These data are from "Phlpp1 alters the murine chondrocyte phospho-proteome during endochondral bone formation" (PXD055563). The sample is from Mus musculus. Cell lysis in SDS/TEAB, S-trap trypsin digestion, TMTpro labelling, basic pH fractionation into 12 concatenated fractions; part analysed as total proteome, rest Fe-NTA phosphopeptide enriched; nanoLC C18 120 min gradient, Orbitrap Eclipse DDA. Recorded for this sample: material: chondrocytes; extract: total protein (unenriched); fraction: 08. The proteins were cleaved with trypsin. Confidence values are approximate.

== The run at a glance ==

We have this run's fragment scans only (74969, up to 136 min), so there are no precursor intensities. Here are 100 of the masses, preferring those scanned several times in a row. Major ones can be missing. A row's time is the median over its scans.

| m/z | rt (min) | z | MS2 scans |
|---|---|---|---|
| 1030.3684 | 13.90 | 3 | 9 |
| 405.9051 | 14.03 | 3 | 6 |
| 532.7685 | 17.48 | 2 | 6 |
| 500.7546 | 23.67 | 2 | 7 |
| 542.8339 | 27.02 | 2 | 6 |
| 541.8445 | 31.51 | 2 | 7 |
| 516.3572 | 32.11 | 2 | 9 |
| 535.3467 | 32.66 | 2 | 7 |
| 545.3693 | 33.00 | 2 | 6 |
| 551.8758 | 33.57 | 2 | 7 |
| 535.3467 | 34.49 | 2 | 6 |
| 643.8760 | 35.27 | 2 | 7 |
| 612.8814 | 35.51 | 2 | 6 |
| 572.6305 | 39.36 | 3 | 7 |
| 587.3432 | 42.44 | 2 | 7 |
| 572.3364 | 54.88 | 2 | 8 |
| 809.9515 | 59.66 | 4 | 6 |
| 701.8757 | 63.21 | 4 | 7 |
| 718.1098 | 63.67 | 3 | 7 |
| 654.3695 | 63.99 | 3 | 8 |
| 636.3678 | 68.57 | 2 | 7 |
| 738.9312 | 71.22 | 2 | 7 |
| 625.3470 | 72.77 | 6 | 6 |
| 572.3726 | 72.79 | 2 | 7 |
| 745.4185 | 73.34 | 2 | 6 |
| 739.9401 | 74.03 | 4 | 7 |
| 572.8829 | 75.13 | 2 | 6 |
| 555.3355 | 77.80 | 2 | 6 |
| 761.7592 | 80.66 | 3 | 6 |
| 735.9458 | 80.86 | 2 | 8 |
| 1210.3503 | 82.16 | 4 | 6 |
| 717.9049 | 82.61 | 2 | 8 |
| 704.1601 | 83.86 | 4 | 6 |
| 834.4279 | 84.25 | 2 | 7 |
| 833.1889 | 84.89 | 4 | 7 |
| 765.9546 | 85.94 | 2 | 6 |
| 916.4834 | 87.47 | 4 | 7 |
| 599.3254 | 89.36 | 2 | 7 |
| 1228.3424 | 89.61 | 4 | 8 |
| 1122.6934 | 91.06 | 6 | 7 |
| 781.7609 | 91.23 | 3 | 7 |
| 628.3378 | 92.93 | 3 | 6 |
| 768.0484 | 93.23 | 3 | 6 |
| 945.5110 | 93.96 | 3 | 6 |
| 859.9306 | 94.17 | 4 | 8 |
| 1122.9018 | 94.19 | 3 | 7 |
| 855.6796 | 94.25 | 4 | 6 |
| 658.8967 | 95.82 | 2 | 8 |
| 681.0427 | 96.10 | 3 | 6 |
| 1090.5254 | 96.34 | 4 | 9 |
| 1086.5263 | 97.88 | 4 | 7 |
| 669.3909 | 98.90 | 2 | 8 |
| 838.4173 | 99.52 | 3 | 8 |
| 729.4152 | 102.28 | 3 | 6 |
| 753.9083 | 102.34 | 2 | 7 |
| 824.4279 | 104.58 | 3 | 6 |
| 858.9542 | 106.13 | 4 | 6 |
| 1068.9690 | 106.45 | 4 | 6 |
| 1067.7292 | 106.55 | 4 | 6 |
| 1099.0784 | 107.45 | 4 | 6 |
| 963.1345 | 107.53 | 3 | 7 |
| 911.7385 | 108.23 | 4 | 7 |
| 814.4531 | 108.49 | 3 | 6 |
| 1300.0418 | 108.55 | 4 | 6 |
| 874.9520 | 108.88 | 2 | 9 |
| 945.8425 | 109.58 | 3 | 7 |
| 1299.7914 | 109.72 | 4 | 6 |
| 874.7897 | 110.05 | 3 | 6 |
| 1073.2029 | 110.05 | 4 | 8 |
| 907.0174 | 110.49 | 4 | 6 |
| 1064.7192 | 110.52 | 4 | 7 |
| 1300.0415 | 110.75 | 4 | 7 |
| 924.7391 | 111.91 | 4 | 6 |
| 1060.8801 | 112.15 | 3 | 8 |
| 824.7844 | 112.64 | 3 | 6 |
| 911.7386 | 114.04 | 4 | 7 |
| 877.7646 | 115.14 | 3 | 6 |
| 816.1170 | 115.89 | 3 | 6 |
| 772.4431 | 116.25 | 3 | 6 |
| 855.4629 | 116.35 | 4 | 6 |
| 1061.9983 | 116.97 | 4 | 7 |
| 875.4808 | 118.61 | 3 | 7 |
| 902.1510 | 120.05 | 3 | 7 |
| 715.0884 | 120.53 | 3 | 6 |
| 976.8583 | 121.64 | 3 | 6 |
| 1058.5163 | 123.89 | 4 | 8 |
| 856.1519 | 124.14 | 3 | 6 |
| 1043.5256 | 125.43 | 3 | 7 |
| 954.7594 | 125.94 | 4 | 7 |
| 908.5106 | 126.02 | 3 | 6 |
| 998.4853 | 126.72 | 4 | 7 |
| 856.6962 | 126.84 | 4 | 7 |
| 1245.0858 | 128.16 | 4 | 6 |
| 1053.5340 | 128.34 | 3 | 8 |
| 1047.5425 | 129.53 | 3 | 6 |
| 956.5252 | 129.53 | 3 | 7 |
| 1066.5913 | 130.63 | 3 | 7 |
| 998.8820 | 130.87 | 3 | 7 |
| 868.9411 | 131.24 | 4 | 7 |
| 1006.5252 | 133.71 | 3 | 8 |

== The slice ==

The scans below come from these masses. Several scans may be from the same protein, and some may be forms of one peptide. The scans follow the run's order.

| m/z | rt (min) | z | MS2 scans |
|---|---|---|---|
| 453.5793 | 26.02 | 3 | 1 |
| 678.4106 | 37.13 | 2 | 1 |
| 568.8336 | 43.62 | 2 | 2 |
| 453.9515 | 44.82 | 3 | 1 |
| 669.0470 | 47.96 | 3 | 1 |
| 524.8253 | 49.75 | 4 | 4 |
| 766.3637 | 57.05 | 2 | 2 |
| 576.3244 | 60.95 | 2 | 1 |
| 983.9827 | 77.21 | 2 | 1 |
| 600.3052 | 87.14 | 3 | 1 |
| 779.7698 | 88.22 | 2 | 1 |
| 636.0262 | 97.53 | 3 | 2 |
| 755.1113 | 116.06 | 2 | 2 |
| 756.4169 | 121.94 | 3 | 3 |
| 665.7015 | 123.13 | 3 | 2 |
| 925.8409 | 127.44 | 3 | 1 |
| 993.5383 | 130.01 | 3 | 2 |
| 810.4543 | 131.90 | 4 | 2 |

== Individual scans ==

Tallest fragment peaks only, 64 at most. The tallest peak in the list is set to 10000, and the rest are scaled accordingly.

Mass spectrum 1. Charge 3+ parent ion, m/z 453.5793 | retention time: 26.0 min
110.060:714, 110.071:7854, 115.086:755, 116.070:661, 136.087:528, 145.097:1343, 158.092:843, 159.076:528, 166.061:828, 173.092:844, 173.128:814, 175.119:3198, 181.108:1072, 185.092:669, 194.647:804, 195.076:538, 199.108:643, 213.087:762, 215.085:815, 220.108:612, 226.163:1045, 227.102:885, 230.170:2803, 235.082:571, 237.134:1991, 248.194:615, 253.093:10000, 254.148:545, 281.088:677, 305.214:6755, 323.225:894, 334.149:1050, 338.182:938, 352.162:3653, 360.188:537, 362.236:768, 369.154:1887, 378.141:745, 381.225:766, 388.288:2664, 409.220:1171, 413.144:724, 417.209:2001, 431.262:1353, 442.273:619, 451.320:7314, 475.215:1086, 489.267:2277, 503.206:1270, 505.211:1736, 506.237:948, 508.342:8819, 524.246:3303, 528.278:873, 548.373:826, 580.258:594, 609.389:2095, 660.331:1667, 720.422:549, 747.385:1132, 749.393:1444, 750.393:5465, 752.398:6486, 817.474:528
Leading candidate: ATVHDPETGK[TMTpro]
P(correct): 99%
Protein: Isoform 2 of Prolyl 4-hydroxylase subunit alpha-1 (P4ha1, Q60715-2) (or a close relative)
Peak identities: y2+ (508.342) | imm(H) (110.071) | y1+ (451.320) | cleaved tag (305.214) | internal VHD (352.162) | b5+ (524.246) | y3+ (609.389) | a2+ (145.097) | b4+ (409.220) | y1++ (226.163) | b5-H2O+ (506.237) | internal TVH (338.182) | b2+ (173.092) | a4+ (381.225) | y4-H2O+ (720.422) | b3-H2O+ (254.148) | y5-H2O+ (817.474)

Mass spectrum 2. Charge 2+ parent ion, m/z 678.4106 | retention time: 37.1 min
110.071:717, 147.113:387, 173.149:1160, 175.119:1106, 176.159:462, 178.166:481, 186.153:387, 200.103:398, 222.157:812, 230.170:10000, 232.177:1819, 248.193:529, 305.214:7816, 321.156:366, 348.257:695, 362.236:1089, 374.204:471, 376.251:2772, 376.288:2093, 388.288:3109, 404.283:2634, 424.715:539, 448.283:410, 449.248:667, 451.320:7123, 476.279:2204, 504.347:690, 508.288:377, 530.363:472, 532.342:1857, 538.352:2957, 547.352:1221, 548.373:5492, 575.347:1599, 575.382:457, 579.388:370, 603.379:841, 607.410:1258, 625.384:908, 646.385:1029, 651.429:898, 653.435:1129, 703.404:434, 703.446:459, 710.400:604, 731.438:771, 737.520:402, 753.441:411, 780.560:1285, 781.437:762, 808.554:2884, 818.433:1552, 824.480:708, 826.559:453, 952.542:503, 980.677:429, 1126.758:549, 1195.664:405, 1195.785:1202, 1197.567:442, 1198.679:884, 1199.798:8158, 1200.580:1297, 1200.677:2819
Leading candidate: [TMTpro]-VQAQSSK[TMTpro]
P(correct): 99%
Protein: AarF domain-containing protein kinase 1 (Adck1, Q9D0L4)
Peak identities: cleaved tag (305.214) | y1+ (451.320) | y2+ (538.352) | b1+ (404.283) | a1+ (376.288) | b2+ (532.342) | y3+ (625.384) | b3+ (603.379) | b4+ (731.438) | y5+ (824.480) | a2+ (504.347) | y6+ (952.542) | a4+ (703.446) | a3+ (575.382) | y4+ (753.441)
Apparently also in the isolation window: [TMTpro]-GNVAGDSK[TMTpro]/2 at m/z 678.39, with b2+ (476.279) | b3+ (575.347) | b4+ (646.385) | b5+ (703.404) | y4+ (710.400) | y5+ (781.437) | b6+ (818.433)

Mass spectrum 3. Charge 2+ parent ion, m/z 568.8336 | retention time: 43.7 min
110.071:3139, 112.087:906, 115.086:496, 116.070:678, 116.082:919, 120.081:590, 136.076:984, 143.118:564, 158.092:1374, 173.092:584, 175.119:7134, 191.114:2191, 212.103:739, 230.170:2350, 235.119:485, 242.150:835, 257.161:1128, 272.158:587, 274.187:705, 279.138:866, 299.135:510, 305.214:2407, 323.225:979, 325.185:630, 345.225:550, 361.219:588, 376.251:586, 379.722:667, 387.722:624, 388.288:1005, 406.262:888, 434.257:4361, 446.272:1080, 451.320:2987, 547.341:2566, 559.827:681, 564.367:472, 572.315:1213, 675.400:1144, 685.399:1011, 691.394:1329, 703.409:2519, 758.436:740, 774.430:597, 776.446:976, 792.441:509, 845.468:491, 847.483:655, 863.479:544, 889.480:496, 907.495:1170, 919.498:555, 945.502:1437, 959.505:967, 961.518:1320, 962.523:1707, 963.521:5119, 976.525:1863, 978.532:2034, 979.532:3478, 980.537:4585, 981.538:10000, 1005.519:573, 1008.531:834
Leading candidate: [TMTpro]-EIQTSVR
P(correct): 99%
Protein: Histone H2B type 2-E (H2bc21, Q64524)
Peak identities: y1+ (175.119) | b1+ (434.257) | b2+ (547.341) | y6+ (703.409) | cleaved tag (305.214) | y1-NH3+ (158.092) | y5-H2O+ (572.315) | b3+ (675.400) | y2-NH3+ (257.161) | y6-H2O+ (685.399) | b4+ (776.446) | imm(R-NH3) (112.087) | a1+ (406.262) | b4-H2O+ (758.436) | y2+ (274.187) | precursor-H2O++ (559.827) | y3+ (361.219) | b5+ (863.479) | b5-H2O+ (845.468)

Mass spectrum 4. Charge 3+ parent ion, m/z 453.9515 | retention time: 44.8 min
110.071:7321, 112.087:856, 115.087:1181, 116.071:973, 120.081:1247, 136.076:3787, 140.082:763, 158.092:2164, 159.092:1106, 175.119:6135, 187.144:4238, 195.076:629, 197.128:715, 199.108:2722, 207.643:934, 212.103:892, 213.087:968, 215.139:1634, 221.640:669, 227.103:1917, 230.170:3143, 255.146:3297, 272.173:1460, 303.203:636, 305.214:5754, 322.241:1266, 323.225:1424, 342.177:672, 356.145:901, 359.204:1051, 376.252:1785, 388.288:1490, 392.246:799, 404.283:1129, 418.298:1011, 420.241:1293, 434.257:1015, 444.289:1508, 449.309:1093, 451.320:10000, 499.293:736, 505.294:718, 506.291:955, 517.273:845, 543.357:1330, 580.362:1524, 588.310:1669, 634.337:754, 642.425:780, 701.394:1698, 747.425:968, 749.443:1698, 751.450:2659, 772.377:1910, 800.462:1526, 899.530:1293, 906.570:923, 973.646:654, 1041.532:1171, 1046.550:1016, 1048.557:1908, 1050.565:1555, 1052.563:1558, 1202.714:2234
Leading candidate: [TMTpro]-RVVLASASPR
P(correct): 99%
Protein: Uncharacterized protein (1810009N02Rik, Q9D927)
Peak identities: y1+ (175.119) | cleaved tag (305.214) | y2-NH3+ (255.146) | y1-NH3+ (158.092) | y7+ (701.394) | y6+ (588.310) | y8+ (800.462) | y2+ (272.173) | b2-NH3+ (543.357) | y9+ (899.530) | y3+ (359.204) | imm(R-NH3) (112.087) | y5+ (517.273) | b3-NH3+ (642.425) | y3-NH3+ (342.177)

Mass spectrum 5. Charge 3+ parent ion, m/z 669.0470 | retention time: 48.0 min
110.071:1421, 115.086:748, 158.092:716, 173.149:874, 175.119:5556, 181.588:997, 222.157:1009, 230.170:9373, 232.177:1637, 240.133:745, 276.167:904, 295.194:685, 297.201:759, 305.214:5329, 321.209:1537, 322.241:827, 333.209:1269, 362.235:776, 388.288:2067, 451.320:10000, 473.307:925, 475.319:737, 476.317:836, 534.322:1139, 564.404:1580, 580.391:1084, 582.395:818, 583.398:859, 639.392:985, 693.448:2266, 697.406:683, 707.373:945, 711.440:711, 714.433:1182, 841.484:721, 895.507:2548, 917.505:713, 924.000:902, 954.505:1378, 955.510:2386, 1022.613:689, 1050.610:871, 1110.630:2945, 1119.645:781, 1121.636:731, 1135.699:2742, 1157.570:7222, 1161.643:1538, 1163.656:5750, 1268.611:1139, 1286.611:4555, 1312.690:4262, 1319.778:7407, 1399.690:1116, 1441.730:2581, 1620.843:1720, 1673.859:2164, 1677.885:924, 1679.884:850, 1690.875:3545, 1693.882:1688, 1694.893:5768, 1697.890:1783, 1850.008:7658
Leading candidate: [TMTpro]-K[TMTpro]EEDSDEIK[TMTpro]
P(correct): 99%
Protein: Cysteine and histidine-rich domain-containing protein 1 (Chordc1, Q9D1P4)
Peak identities: y1+ (451.320) | cleaved tag (305.214) | b6+ (1312.690) | b4+ (1110.630) | b7+ (1441.730) | y5+ (895.507) | y3+ (693.448) | y2+ (564.404) | y8+ (1268.611)

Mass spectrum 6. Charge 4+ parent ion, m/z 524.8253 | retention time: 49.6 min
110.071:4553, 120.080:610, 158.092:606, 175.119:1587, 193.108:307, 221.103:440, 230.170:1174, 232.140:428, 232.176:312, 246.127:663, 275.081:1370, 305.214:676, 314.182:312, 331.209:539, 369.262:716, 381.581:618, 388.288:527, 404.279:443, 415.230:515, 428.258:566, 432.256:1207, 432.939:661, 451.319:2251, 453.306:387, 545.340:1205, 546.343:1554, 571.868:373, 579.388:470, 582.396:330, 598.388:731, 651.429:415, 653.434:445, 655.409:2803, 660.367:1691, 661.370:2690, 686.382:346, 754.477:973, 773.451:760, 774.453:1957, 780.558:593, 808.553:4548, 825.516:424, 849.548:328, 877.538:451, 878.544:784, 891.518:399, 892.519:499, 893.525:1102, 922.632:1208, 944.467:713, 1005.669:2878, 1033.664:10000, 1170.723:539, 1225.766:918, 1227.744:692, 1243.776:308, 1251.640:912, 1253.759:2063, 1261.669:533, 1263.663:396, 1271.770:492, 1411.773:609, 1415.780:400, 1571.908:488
Leading candidate: [TMTpro]-K[TMTpro]APQHTAVGFK[TMTpro]
P(correct): 99%
Protein: 26S proteasome non-ATPase regulatory subunit 3 (Psmd3, P14685)
Peak identities: b4+ (1033.664) | imm(H) (110.071) | b2+ (808.553) | a4+ (1005.669) | y3+ (655.409) | y1+ (451.319) | b6-H2O+ (1253.759) | y4+ (754.477) | y2+ (598.388) | b1++ (369.262) | cleaved tag (305.214) | imm(F) (120.080) | a2+ (780.558) | b5+ (1170.723) | b6+ (1271.770) | y5+ (825.516) | b3++ (453.306) | a6+ (1243.776)

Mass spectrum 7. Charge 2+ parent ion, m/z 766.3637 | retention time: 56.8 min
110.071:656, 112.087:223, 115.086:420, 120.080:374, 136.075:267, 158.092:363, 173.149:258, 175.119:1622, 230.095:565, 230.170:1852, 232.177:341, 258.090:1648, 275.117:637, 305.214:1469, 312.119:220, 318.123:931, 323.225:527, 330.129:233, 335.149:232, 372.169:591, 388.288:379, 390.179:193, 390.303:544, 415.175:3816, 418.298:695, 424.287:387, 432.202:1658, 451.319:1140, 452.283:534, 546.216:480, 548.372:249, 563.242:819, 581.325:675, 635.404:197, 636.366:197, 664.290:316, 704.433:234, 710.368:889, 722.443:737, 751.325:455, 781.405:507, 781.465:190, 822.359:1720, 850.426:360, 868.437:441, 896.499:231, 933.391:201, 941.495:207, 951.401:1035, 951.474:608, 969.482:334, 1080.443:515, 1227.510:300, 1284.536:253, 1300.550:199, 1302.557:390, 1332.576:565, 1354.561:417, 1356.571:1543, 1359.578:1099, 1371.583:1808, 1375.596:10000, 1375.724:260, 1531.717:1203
Leading candidate: [TMTpro]-FEEASTMPC[Carbamidomethyl]R
P(correct): 99%
Protein: Transducin beta-like protein 2 (Tbl2, Q9R099)
Peak identities: y3-NH3+ (415.175) | y7+ (822.359) | y3+ (432.202) | y1+ (175.119) | cleaved tag (305.214) | precursor+ (1531.717) | y8+ (951.401) | y2-NH3+ (318.123) | b3+ (710.368) | y4+ (563.242) | b2+ (581.325) | b6-H2O+ (951.474) | b1+ (452.283) | y9+ (1080.443) | b4+ (781.405) | y4-NH3+ (546.216) | y6+ (751.325) | b5+ (868.437) | a1+ (424.287) | imm(F) (120.080) | y1-NH3+ (158.092) | b5-H2O+ (850.426) | b6+ (969.482) | y5+ (664.290) | internal EEA (330.129) | y2+ (335.149) | imm(R-NH3) (112.087) | internal EEA-H2O (312.119) | a6+ (941.495) | y8-H2O+ (933.391)

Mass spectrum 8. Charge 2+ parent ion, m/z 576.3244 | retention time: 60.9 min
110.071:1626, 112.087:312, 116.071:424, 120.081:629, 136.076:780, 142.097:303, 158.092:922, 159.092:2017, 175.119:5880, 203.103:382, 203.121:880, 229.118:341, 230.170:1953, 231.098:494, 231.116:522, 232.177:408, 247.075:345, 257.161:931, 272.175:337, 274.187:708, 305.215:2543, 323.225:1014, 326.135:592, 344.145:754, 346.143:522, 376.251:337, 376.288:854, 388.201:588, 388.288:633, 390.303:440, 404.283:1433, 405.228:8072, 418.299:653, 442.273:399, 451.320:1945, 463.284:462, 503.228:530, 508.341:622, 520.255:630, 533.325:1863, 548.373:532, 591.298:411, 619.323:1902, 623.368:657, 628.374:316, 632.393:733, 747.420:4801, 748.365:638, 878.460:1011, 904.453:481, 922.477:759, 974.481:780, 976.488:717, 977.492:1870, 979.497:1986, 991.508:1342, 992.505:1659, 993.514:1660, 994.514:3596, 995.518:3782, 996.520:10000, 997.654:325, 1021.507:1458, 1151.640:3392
Leading candidate: [TMTpro]-VEVDMVR
P(correct): 99%
Protein: GPI-anchor transamidase component PIGS (Pigs, Q6PD26)
Peak identities: y3+ (405.228) | y1+ (175.119) | b4+ (747.420) | precursor+ (1151.640) | cleaved tag (305.215) | y5+ (619.323) | b2+ (533.325) | b1+ (404.283) | b5+ (878.460) | y2-NH3+ (257.161) | y1-NH3+ (158.092) | a1+ (376.288) | internal EVD (344.145) | b3+ (632.393) | y2+ (274.187) | y6+ (748.365) | y4+ (520.255) | internal EVD-H2O (326.135) | y3-NH3+ (388.201) | y4-NH3+ (503.228) | internal VDM (346.143) | imm(R-NH3) (112.087)

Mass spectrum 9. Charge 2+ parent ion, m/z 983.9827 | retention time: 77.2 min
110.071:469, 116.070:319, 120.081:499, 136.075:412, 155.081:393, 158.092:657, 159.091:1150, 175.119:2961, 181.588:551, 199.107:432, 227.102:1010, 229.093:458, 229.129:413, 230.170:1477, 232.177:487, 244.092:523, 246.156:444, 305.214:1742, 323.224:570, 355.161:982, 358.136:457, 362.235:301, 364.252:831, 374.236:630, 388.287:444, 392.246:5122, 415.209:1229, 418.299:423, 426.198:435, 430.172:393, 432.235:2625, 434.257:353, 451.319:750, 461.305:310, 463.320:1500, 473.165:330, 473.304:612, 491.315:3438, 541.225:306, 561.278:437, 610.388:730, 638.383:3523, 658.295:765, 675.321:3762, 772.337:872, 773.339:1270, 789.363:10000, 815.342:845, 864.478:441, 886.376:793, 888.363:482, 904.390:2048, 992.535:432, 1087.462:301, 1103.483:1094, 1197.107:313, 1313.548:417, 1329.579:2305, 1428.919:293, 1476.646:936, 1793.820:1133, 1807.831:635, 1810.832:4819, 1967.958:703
Leading candidate: [TMTpro]-SVFPEQAN[Deamidated]NNEWAR
P(correct): 95%
Protein: 26S proteasome non-ATPase regulatory subunit 3 (Psmd3, P14685)
Peak identities: y6+ (789.363) | b1+ (392.246) | y5+ (675.321) | b3+ (638.383) | b2+ (491.315) | y1+ (175.119) | y3+ (432.235) | y11+ (1329.579) | y7+ (904.390) | cleaved tag (305.214) | a2+ (463.320) | y3-NH3+ (415.209) | imm(W) (159.091) | y9+ (1103.483) | internal PE (227.102) | internal PEQ (355.161) | y12+ (1476.646) | y6-NH3+ (772.337) | a1+ (364.252) | y7-H2O+ (886.376) | y5-NH3+ (658.295) | a3+ (610.388) | y1-NH3+ (158.092) | b2-H2O+ (473.304) | internal NE (244.092) | imm(F) (120.081) | internal NN (229.093) | internal NNE (358.136) | y2+ (246.156) | b5+ (864.478) | y4+ (561.278) | internal PEQA (426.198) | internal PE-CO (199.107) | b6+ (992.535) | y2-NH3+ (229.129) | internal NEW (430.172) | internal N[Deamidated]NNE (473.165) | internal PEQAN[Deamidated] (541.225)

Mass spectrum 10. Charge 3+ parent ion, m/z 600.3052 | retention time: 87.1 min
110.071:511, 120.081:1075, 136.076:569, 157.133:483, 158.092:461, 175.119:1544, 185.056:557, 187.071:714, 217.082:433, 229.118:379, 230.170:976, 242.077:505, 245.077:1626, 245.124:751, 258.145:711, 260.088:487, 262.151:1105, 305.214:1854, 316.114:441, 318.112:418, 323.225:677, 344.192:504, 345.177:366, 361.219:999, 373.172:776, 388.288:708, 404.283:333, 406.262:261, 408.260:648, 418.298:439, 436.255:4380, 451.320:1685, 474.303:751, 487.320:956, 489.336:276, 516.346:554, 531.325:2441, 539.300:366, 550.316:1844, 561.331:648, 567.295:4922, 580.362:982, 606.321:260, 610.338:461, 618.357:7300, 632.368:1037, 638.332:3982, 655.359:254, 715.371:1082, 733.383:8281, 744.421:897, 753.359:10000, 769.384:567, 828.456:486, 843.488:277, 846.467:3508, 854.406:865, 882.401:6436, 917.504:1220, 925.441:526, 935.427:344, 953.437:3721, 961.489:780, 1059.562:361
Leading candidate: [TMTpro]-MMADEALDSGLVSR
P(correct): 99%
Protein: Delta(3,5)-Delta(2,4)-dienoyl-CoA isomerase, mitochondrial (Ech1, O35459)
Peak identities: b4+ (753.359) | y7+ (733.383) | y6+ (618.357) | b5+ (882.401) | b2+ (567.295) | b1+ (436.255) | b3+ (638.332) | b6+ (953.437) | y8+ (846.467) | y5+ (531.325) | cleaved tag (305.214) | internal DE (245.077) | y1+ (175.119) | y9+ (917.504) | y2+ (262.151) | y7-H2O+ (715.371) | y3+ (361.219) | a5+ (854.406) | internal LDSG (373.172) | y2-NH3+ (245.124) | y4+ (474.303) | internal AD (187.071) | internal SGL (258.145) | a1+ (408.260) | a6+ (925.441) | internal DSG-H2O (242.077) | y3-NH3+ (344.192) | internal DSG (260.088) | y8-H2O+ (828.456) | y1-NH3+ (158.092) | a3+ (610.338) | internal ADE (316.114) | internal DE-CO (217.082) | internal MAD (318.112) | internal LD (229.118) | a2+ (539.300) | b6-H2O+ (935.427)

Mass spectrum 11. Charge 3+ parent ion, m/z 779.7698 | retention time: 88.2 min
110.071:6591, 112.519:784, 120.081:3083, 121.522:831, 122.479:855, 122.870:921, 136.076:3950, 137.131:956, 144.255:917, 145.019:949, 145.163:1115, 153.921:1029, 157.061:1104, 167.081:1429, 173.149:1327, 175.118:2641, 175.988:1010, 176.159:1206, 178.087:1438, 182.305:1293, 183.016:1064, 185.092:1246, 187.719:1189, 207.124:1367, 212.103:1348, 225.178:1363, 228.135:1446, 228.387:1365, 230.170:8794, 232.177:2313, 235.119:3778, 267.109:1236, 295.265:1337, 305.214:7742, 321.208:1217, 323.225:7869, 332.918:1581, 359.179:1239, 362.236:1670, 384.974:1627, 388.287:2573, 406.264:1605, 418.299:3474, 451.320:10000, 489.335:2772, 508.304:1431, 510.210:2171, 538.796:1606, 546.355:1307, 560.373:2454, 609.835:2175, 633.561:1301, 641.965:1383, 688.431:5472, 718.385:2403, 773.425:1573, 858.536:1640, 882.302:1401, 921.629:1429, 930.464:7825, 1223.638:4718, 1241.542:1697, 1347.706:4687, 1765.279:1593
Leading candidate: [TMTpro]-LAAQLGAPSPPVPDSAVASAGR with an M+1 precursor
P(correct): 90%
Protein: tRNA endonuclease ANKZF1 (Ankzf1, Q80UU1)
Peak identities: y10+ (930.464) | cleaved tag (305.214) | b4+ (688.431) | y13+ (1223.638) | b1+ (418.299) | b2+ (489.335) | y1+ (175.118) | b3+ (560.373) | y8+ (718.385) | b6+ (858.536) | precursor-H2O+++ (773.425)

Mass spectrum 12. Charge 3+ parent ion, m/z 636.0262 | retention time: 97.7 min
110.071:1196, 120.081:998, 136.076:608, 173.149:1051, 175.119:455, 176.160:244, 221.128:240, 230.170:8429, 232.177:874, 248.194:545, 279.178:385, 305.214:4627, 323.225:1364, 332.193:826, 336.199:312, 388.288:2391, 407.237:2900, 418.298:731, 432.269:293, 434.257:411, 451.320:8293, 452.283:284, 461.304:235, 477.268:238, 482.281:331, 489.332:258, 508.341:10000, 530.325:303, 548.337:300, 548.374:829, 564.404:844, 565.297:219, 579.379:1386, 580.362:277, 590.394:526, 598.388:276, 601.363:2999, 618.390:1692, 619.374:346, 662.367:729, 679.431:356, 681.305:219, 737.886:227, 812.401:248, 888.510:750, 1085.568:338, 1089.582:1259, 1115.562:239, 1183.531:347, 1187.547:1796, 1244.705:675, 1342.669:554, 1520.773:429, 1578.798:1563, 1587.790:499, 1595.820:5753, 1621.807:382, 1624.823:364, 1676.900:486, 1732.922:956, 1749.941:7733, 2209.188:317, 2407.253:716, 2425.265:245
Leading candidate: [TMTpro]-ELDTVTLEDIK[TMTpro], carrying a sodium ion in place of a proton (+21.982 Da) at an undetermined site
P(correct): 35%
Protein: 26S proteasome non-ATPase regulatory subunit 3 (Psmd3, P14685), if the peptide is right
Peak identities: y1+ (451.320) | cleaved tag (305.214) | y2+ (564.404) | b3+ (662.367) | y8+ (1244.705) | b9+ (1342.669) | b1+ (434.257) | y3+ (679.431)

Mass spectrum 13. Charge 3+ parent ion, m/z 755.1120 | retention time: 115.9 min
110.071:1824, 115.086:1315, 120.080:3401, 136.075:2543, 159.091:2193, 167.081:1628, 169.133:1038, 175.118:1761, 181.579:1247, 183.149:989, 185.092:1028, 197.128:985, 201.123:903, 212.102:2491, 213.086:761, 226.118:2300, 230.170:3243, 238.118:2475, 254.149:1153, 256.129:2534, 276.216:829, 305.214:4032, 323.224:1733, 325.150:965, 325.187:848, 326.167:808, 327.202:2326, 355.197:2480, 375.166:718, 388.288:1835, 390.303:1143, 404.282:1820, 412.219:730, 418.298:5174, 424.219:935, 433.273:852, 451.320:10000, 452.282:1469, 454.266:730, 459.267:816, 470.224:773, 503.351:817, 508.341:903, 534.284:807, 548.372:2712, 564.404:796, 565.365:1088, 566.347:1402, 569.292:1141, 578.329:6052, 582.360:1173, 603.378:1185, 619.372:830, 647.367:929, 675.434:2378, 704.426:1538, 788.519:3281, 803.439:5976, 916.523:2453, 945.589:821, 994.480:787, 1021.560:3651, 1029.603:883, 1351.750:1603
Leading candidate: [TMTpro]-LC[Carbamidomethyl]PQLIIVPPNFDK[TMTpro] with an M+1 precursor
P(correct): 99%
Protein: DNA polymerase kappa (Polk, Q9QUG2)
Peak identities: y1+ (451.320) | b2+ (578.329) | b4+ (803.439) | b1+ (418.298) | cleaved tag (305.214) | y6+ (1021.560) | imm(F) (120.080) | b5+ (916.523) | y2+ (566.347) | a1+ (390.303) | b6+ (1029.603)

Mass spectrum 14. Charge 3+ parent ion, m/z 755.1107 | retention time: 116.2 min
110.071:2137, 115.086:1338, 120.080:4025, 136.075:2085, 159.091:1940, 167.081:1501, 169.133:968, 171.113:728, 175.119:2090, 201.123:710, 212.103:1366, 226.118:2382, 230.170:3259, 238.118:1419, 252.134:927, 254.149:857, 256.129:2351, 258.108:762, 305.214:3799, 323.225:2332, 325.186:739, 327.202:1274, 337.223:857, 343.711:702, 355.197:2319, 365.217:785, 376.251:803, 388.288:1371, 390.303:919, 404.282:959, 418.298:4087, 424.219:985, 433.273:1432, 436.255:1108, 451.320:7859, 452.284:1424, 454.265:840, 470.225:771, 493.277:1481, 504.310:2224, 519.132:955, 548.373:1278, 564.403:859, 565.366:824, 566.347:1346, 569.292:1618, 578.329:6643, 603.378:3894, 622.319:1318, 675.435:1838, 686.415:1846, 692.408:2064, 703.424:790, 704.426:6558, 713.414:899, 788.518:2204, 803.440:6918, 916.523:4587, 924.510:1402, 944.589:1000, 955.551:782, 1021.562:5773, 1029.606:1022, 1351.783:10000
Leading candidate: [TMTpro]-LC[Carbamidomethyl]PQLIIVPPNFDK[TMTpro] with an M+1 precursor
P(correct): 99%
Protein: DNA polymerase kappa (Polk, Q9QUG2)
Peak identities: y1+ (451.320) | b4+ (803.440) | b2+ (578.329) | y6+ (1021.562) | b5+ (916.523) | b1+ (418.298) | imm(F) (120.080) | cleaved tag (305.214) | internal PQLI (452.284) | y5+ (924.510) | y2+ (566.347) | b6+ (1029.606) | a1+ (390.303) | y3+ (713.414) | internal PQLII (565.366)

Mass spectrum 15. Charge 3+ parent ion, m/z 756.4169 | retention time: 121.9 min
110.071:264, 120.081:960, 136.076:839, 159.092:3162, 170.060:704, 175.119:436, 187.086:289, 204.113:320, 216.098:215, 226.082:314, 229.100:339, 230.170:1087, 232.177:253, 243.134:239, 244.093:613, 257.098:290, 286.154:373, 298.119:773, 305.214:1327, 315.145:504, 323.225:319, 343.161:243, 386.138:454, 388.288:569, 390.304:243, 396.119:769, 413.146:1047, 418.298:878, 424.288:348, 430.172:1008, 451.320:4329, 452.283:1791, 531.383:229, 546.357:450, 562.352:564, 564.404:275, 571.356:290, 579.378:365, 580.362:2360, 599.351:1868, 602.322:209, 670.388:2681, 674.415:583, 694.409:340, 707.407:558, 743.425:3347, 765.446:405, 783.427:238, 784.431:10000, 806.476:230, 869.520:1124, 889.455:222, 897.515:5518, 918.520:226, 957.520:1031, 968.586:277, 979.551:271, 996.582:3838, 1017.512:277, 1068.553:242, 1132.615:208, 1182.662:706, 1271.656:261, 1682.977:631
Leading candidate: [TMTpro]-FFANIVWQDVYEK[TMTpro]
P(correct): 99%
Protein: RAC-alpha serine/threonine-protein kinase (Akt1, P31750)
Peak identities: b4+ (784.431) | b5+ (897.515) | y1+ (451.320) | b6+ (996.582) | y3+ (743.425) | imm(W) (159.092) | b3+ (670.388) | y2+ (580.362) | b2+ (599.351) | b1+ (452.283) | cleaved tag (305.214) | a5+ (869.520) | y5+ (957.520) | internal WQD (430.172) | imm(F) (120.081) | imm(Y) (136.076) | b7+ (1182.662) | internal QD (244.093) | y2-H2O+ (562.352) | internal WQ (315.145) | internal VW (286.154) | a1+ (424.288) | a2+ (571.356) | a6+ (968.586) | b6-NH3+ (979.551) | y7+ (1271.656) | internal QDV (343.161) | y6-NH3+ (1068.553) | internal QD-CO (216.098)

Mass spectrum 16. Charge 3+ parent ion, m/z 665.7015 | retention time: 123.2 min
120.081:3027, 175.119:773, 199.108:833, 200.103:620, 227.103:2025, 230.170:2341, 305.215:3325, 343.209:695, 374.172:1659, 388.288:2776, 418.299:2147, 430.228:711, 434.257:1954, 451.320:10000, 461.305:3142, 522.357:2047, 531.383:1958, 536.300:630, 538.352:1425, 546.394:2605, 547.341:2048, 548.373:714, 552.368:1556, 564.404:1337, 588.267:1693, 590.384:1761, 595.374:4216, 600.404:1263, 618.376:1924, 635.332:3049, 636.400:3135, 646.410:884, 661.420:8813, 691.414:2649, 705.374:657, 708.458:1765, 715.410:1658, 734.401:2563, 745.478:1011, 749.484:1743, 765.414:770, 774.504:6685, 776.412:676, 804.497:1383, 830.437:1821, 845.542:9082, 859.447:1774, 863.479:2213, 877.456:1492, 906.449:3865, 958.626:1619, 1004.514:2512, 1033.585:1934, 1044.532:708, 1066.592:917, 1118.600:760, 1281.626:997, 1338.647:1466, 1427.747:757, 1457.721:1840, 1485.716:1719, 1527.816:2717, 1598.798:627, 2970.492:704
Leading candidate: [TMTpro]-ILC[Carbamidomethyl]LFDVDGTLTPAR
P(correct): 90%
Protein: Phosphomannomutase 1 (Pmm1, O35621)
Peak identities: cleaved tag (305.215) | imm(F) (120.081) | b3+ (691.414) | b1+ (418.299) | b2+ (531.383) | y8+ (830.437) | y7+ (715.410) | b4+ (804.497) | b6+ (1066.592) | y1+ (175.119) | y10+ (1044.532) | y3+ (343.209)

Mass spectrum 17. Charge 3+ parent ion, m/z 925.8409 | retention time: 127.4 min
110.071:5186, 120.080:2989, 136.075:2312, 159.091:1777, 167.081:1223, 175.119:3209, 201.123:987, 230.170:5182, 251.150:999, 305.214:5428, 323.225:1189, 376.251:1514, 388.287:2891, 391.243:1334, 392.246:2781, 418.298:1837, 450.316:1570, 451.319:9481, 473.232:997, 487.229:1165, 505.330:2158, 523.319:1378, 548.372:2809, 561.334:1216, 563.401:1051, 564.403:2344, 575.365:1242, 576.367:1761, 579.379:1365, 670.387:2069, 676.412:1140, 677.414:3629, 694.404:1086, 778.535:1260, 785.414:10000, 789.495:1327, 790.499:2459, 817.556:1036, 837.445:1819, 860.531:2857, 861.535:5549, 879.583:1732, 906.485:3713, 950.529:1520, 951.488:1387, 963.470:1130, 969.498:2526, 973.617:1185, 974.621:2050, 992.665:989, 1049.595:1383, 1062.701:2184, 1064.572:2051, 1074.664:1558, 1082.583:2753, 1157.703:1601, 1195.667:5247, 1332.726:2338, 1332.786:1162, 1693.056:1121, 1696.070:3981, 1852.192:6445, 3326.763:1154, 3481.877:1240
Leading candidate: [TMTpro]-AFFDPSLLHLLYFPDDQK[TMTpro] with an M+1 precursor
P(correct): 99%
Protein: GPI-anchor transamidase component PIGS (Pigs, Q6PD26)
Peak identities: b4+ (785.414) | y1+ (451.319) | cleaved tag (305.214) | b8+ (1195.667) | imm(H) (110.071) | y5+ (906.485) | imm(F) (120.080) | b7+ (1082.583) | b6+ (969.498) | b9+ (1332.726) | imm(Y) (136.075) | b3+ (670.387) | b7-H2O+ (1064.572) | b1+ (376.251) | b6-H2O+ (951.488) | b2+ (523.319) | y2+ (579.379) | y3+ (694.404)

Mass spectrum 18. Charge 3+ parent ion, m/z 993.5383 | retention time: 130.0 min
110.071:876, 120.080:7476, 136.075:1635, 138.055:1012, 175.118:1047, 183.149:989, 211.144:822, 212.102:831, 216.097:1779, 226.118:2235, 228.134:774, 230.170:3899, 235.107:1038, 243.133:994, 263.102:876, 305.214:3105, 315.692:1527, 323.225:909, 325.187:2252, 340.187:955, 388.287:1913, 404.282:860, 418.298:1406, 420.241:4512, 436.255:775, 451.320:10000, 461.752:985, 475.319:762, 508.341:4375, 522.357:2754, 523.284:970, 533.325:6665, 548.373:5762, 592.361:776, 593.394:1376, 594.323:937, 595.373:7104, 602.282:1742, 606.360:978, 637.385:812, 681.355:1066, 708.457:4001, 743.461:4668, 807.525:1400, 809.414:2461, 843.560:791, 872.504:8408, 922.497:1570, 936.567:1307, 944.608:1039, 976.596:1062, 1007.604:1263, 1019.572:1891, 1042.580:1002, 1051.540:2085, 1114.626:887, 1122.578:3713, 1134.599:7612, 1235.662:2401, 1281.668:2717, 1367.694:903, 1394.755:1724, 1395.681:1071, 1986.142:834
Leading candidate: [TMTpro]-DLPLEFDFLFSQSQAEVISGK[TMTpro]
P(correct): 99%
Protein: Ectonucleoside triphosphate diphosphohydrolase 7 (Entpd7, Q3TCT4)
Peak identities: y1+ (451.320) | b5+ (872.504) | b7+ (1134.599) | imm(F) (120.080) | y3+ (595.373) | b2+ (533.325) | b4+ (743.461) | b1+ (420.241) | y2+ (508.341) | y4+ (708.457) | cleaved tag (305.214) | b8+ (1281.668) | b6+ (1019.572) | internal SQ (216.097) | internal PLEFD (602.282) | b9+ (1394.755) | y5+ (807.525) | y6+ (936.567) | y7+ (1007.604) | internal FS (235.107) | internal LE (243.133) | internal LP-CO (183.149) | internal PLE (340.187) | internal FD (263.102) | internal LP (211.144)

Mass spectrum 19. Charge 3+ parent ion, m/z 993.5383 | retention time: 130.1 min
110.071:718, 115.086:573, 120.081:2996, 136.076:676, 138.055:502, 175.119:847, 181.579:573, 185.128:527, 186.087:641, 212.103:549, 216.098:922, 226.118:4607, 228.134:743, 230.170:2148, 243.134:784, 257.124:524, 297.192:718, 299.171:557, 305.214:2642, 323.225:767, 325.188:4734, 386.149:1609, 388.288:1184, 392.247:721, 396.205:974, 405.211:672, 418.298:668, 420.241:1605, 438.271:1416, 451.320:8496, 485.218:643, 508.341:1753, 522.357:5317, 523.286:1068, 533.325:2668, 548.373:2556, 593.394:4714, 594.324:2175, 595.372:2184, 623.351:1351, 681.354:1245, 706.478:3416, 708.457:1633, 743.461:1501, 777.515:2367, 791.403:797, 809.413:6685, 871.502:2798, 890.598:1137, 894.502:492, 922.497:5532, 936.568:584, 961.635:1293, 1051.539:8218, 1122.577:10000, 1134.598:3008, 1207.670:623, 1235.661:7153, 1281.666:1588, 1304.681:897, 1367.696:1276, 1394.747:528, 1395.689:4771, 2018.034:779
Same precursor as scan 18 and at about the same time. Shared peaks include scan 18's b7+, b8+, b9+, y1+, y2+, y3+, y4+ and y6+.
Leading candidate: [TMTpro]-DLPLEFDFLFSQSQAEVISGK[TMTpro]
P(correct): 99%
Protein: Ectonucleoside triphosphate diphosphohydrolase 7 (Entpd7, Q3TCT4)
Peak identities: y1+ (451.320) | b7+ (1134.598) | imm(F) (120.081) | b2+ (533.325) | cleaved tag (305.214) | y3+ (595.372) | y2+ (508.341) | y4+ (708.457) | b1+ (420.241) | b8+ (1281.666) | b4+ (743.461) | a1+ (392.247) | y6+ (936.568) | b9+ (1394.747)

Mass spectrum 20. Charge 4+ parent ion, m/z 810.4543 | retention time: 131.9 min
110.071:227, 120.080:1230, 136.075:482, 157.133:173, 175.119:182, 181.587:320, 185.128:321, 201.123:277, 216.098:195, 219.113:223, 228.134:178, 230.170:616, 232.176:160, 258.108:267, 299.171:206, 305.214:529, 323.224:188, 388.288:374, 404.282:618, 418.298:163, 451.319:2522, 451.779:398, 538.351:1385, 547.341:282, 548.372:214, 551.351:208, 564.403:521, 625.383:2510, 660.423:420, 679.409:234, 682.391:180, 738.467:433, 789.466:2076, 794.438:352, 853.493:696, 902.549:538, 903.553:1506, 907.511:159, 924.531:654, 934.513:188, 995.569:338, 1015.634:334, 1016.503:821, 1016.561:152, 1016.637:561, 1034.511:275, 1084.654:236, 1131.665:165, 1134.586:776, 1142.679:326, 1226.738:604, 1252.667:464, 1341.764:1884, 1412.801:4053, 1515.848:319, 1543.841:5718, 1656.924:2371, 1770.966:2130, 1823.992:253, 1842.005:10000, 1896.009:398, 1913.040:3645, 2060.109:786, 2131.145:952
Leading candidate: [TMTpro]-VFQDK[TMTpro]DAMLNAAFALAADISSK[TMTpro]
P(correct): 99%
Protein: Delta(3,5)-Delta(2,4)-dienoyl-CoA isomerase, mitochondrial (Ech1, O35459)
Peak identities: b11+ (1842.005) | b8+ (1543.841) | b7+ (1412.801) | b12+ (1913.040) | y1+ (451.319) | y3+ (625.383) | b9+ (1656.924) | b10+ (1770.966) | b6+ (1341.764) | y2+ (538.351) | imm(F) (120.080) | b14+ (2131.145) | b13+ (2060.109) | y5+ (853.493) | y6+ (924.531) | b1+ (404.282) | b5+ (1226.738) | cleaved tag (305.214) | y4+ (738.467) | b12-NH3+ (1896.009) | b4+ (794.438) | y7+ (995.569) | internal AL (185.128) | a8+ (1515.848) | internal IS (201.123) | internal AAD (258.108) | b11-H2O+ (1823.992) | b3+ (679.409) | internal AF (219.113) | b2+ (551.351) | internal LNA (299.171) | internal LN (228.134) | internal AL-CO (157.133) | y6-NH3+ (907.511)

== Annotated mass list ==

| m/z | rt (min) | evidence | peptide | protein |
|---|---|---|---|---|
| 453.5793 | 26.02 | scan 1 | ATVHDPETGK[TMTpro] | P4ha1 (or a close relative) |
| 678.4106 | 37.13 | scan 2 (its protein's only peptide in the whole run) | [TMTpro]-VQAQSSK[TMTpro] | Adck1 (rests on one peptide) |
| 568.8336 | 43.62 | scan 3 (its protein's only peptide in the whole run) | [TMTpro]-EIQTSVR | H2bc21 (rests on one peptide) |
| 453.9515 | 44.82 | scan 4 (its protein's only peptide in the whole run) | [TMTpro]-RVVLASASPR | Uncharacterized protein (Q9D927) (rests on one peptide) |
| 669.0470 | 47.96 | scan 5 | [TMTpro]-K[TMTpro]EEDSDEIK[TMTpro] | Chordc1 |
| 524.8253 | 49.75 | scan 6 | [TMTpro]-K[TMTpro]APQHTAVGFK[TMTpro] | Psmd3 |
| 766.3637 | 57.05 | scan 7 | [TMTpro]-FEEASTMPC[Carbamidomethyl]R | Tbl2 |
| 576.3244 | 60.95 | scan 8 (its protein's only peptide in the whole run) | [TMTpro]-VEVDMVR | Pigs (rests on one peptide) |
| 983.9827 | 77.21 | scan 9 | [TMTpro]-SVFPEQAN[Deamidated]NNEWAR | Psmd3 |
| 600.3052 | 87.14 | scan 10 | [TMTpro]-MMADEALDSGLVSR | Ech1 |
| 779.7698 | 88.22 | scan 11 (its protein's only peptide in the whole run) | [TMTpro]-LAAQLGAPSPPVPDSAVASAGR with an M+1 precursor | Ankzf1 (rests on one peptide) |
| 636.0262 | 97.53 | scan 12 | [TMTpro]-ELDTVTLEDIK[TMTpro], carrying a sodium ion in place of a proton (+21.982 Da) at an undetermined site (only a guess) | Psmd3, if the peptide is right |
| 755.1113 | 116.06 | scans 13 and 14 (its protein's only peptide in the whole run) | [TMTpro]-LC[Carbamidomethyl]PQLIIVPPNFDK[TMTpro] with an M+1 precursor | Polk (rests on one peptide) |
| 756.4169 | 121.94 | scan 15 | [TMTpro]-FFANIVWQDVYEK[TMTpro] | Akt1 |
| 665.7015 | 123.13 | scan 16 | [TMTpro]-ILC[Carbamidomethyl]LFDVDGTLTPAR | Pmm1 |
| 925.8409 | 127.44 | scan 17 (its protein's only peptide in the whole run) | [TMTpro]-AFFDPSLLHLLYFPDDQK[TMTpro] with an M+1 precursor | Pigs (rests on one peptide) |
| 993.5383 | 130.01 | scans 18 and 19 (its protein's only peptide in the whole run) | [TMTpro]-DLPLEFDFLFSQSQAEVISGK[TMTpro] | Entpd7 (rests on one peptide) |
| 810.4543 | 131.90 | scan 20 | [TMTpro]-VFQDK[TMTpro]DAMLNAAFALAADISSK[TMTpro] | Ech1 |

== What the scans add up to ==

- Scans 6 and 9: 2 peptides of 26S proteasome non-ATPase regulatory subunit 3 (Psmd3, P14685). These scans cover residues 270-283 and 311-321 of its 530 residues. Scan 12 may belong here too.
- Scans 8 and 17: 2 peptides of GPI-anchor transamidase component PIGS (Pigs, Q6PD26). These scans cover residues 378-384 and 501-518 of its 555 residues.
- Scans 10 and 20: 2 peptides of Delta(3,5)-Delta(2,4)-dienoyl-CoA isomerase, mitochondrial (Ech1, O35459). These scans cover residues 231-266 of its 327 residues.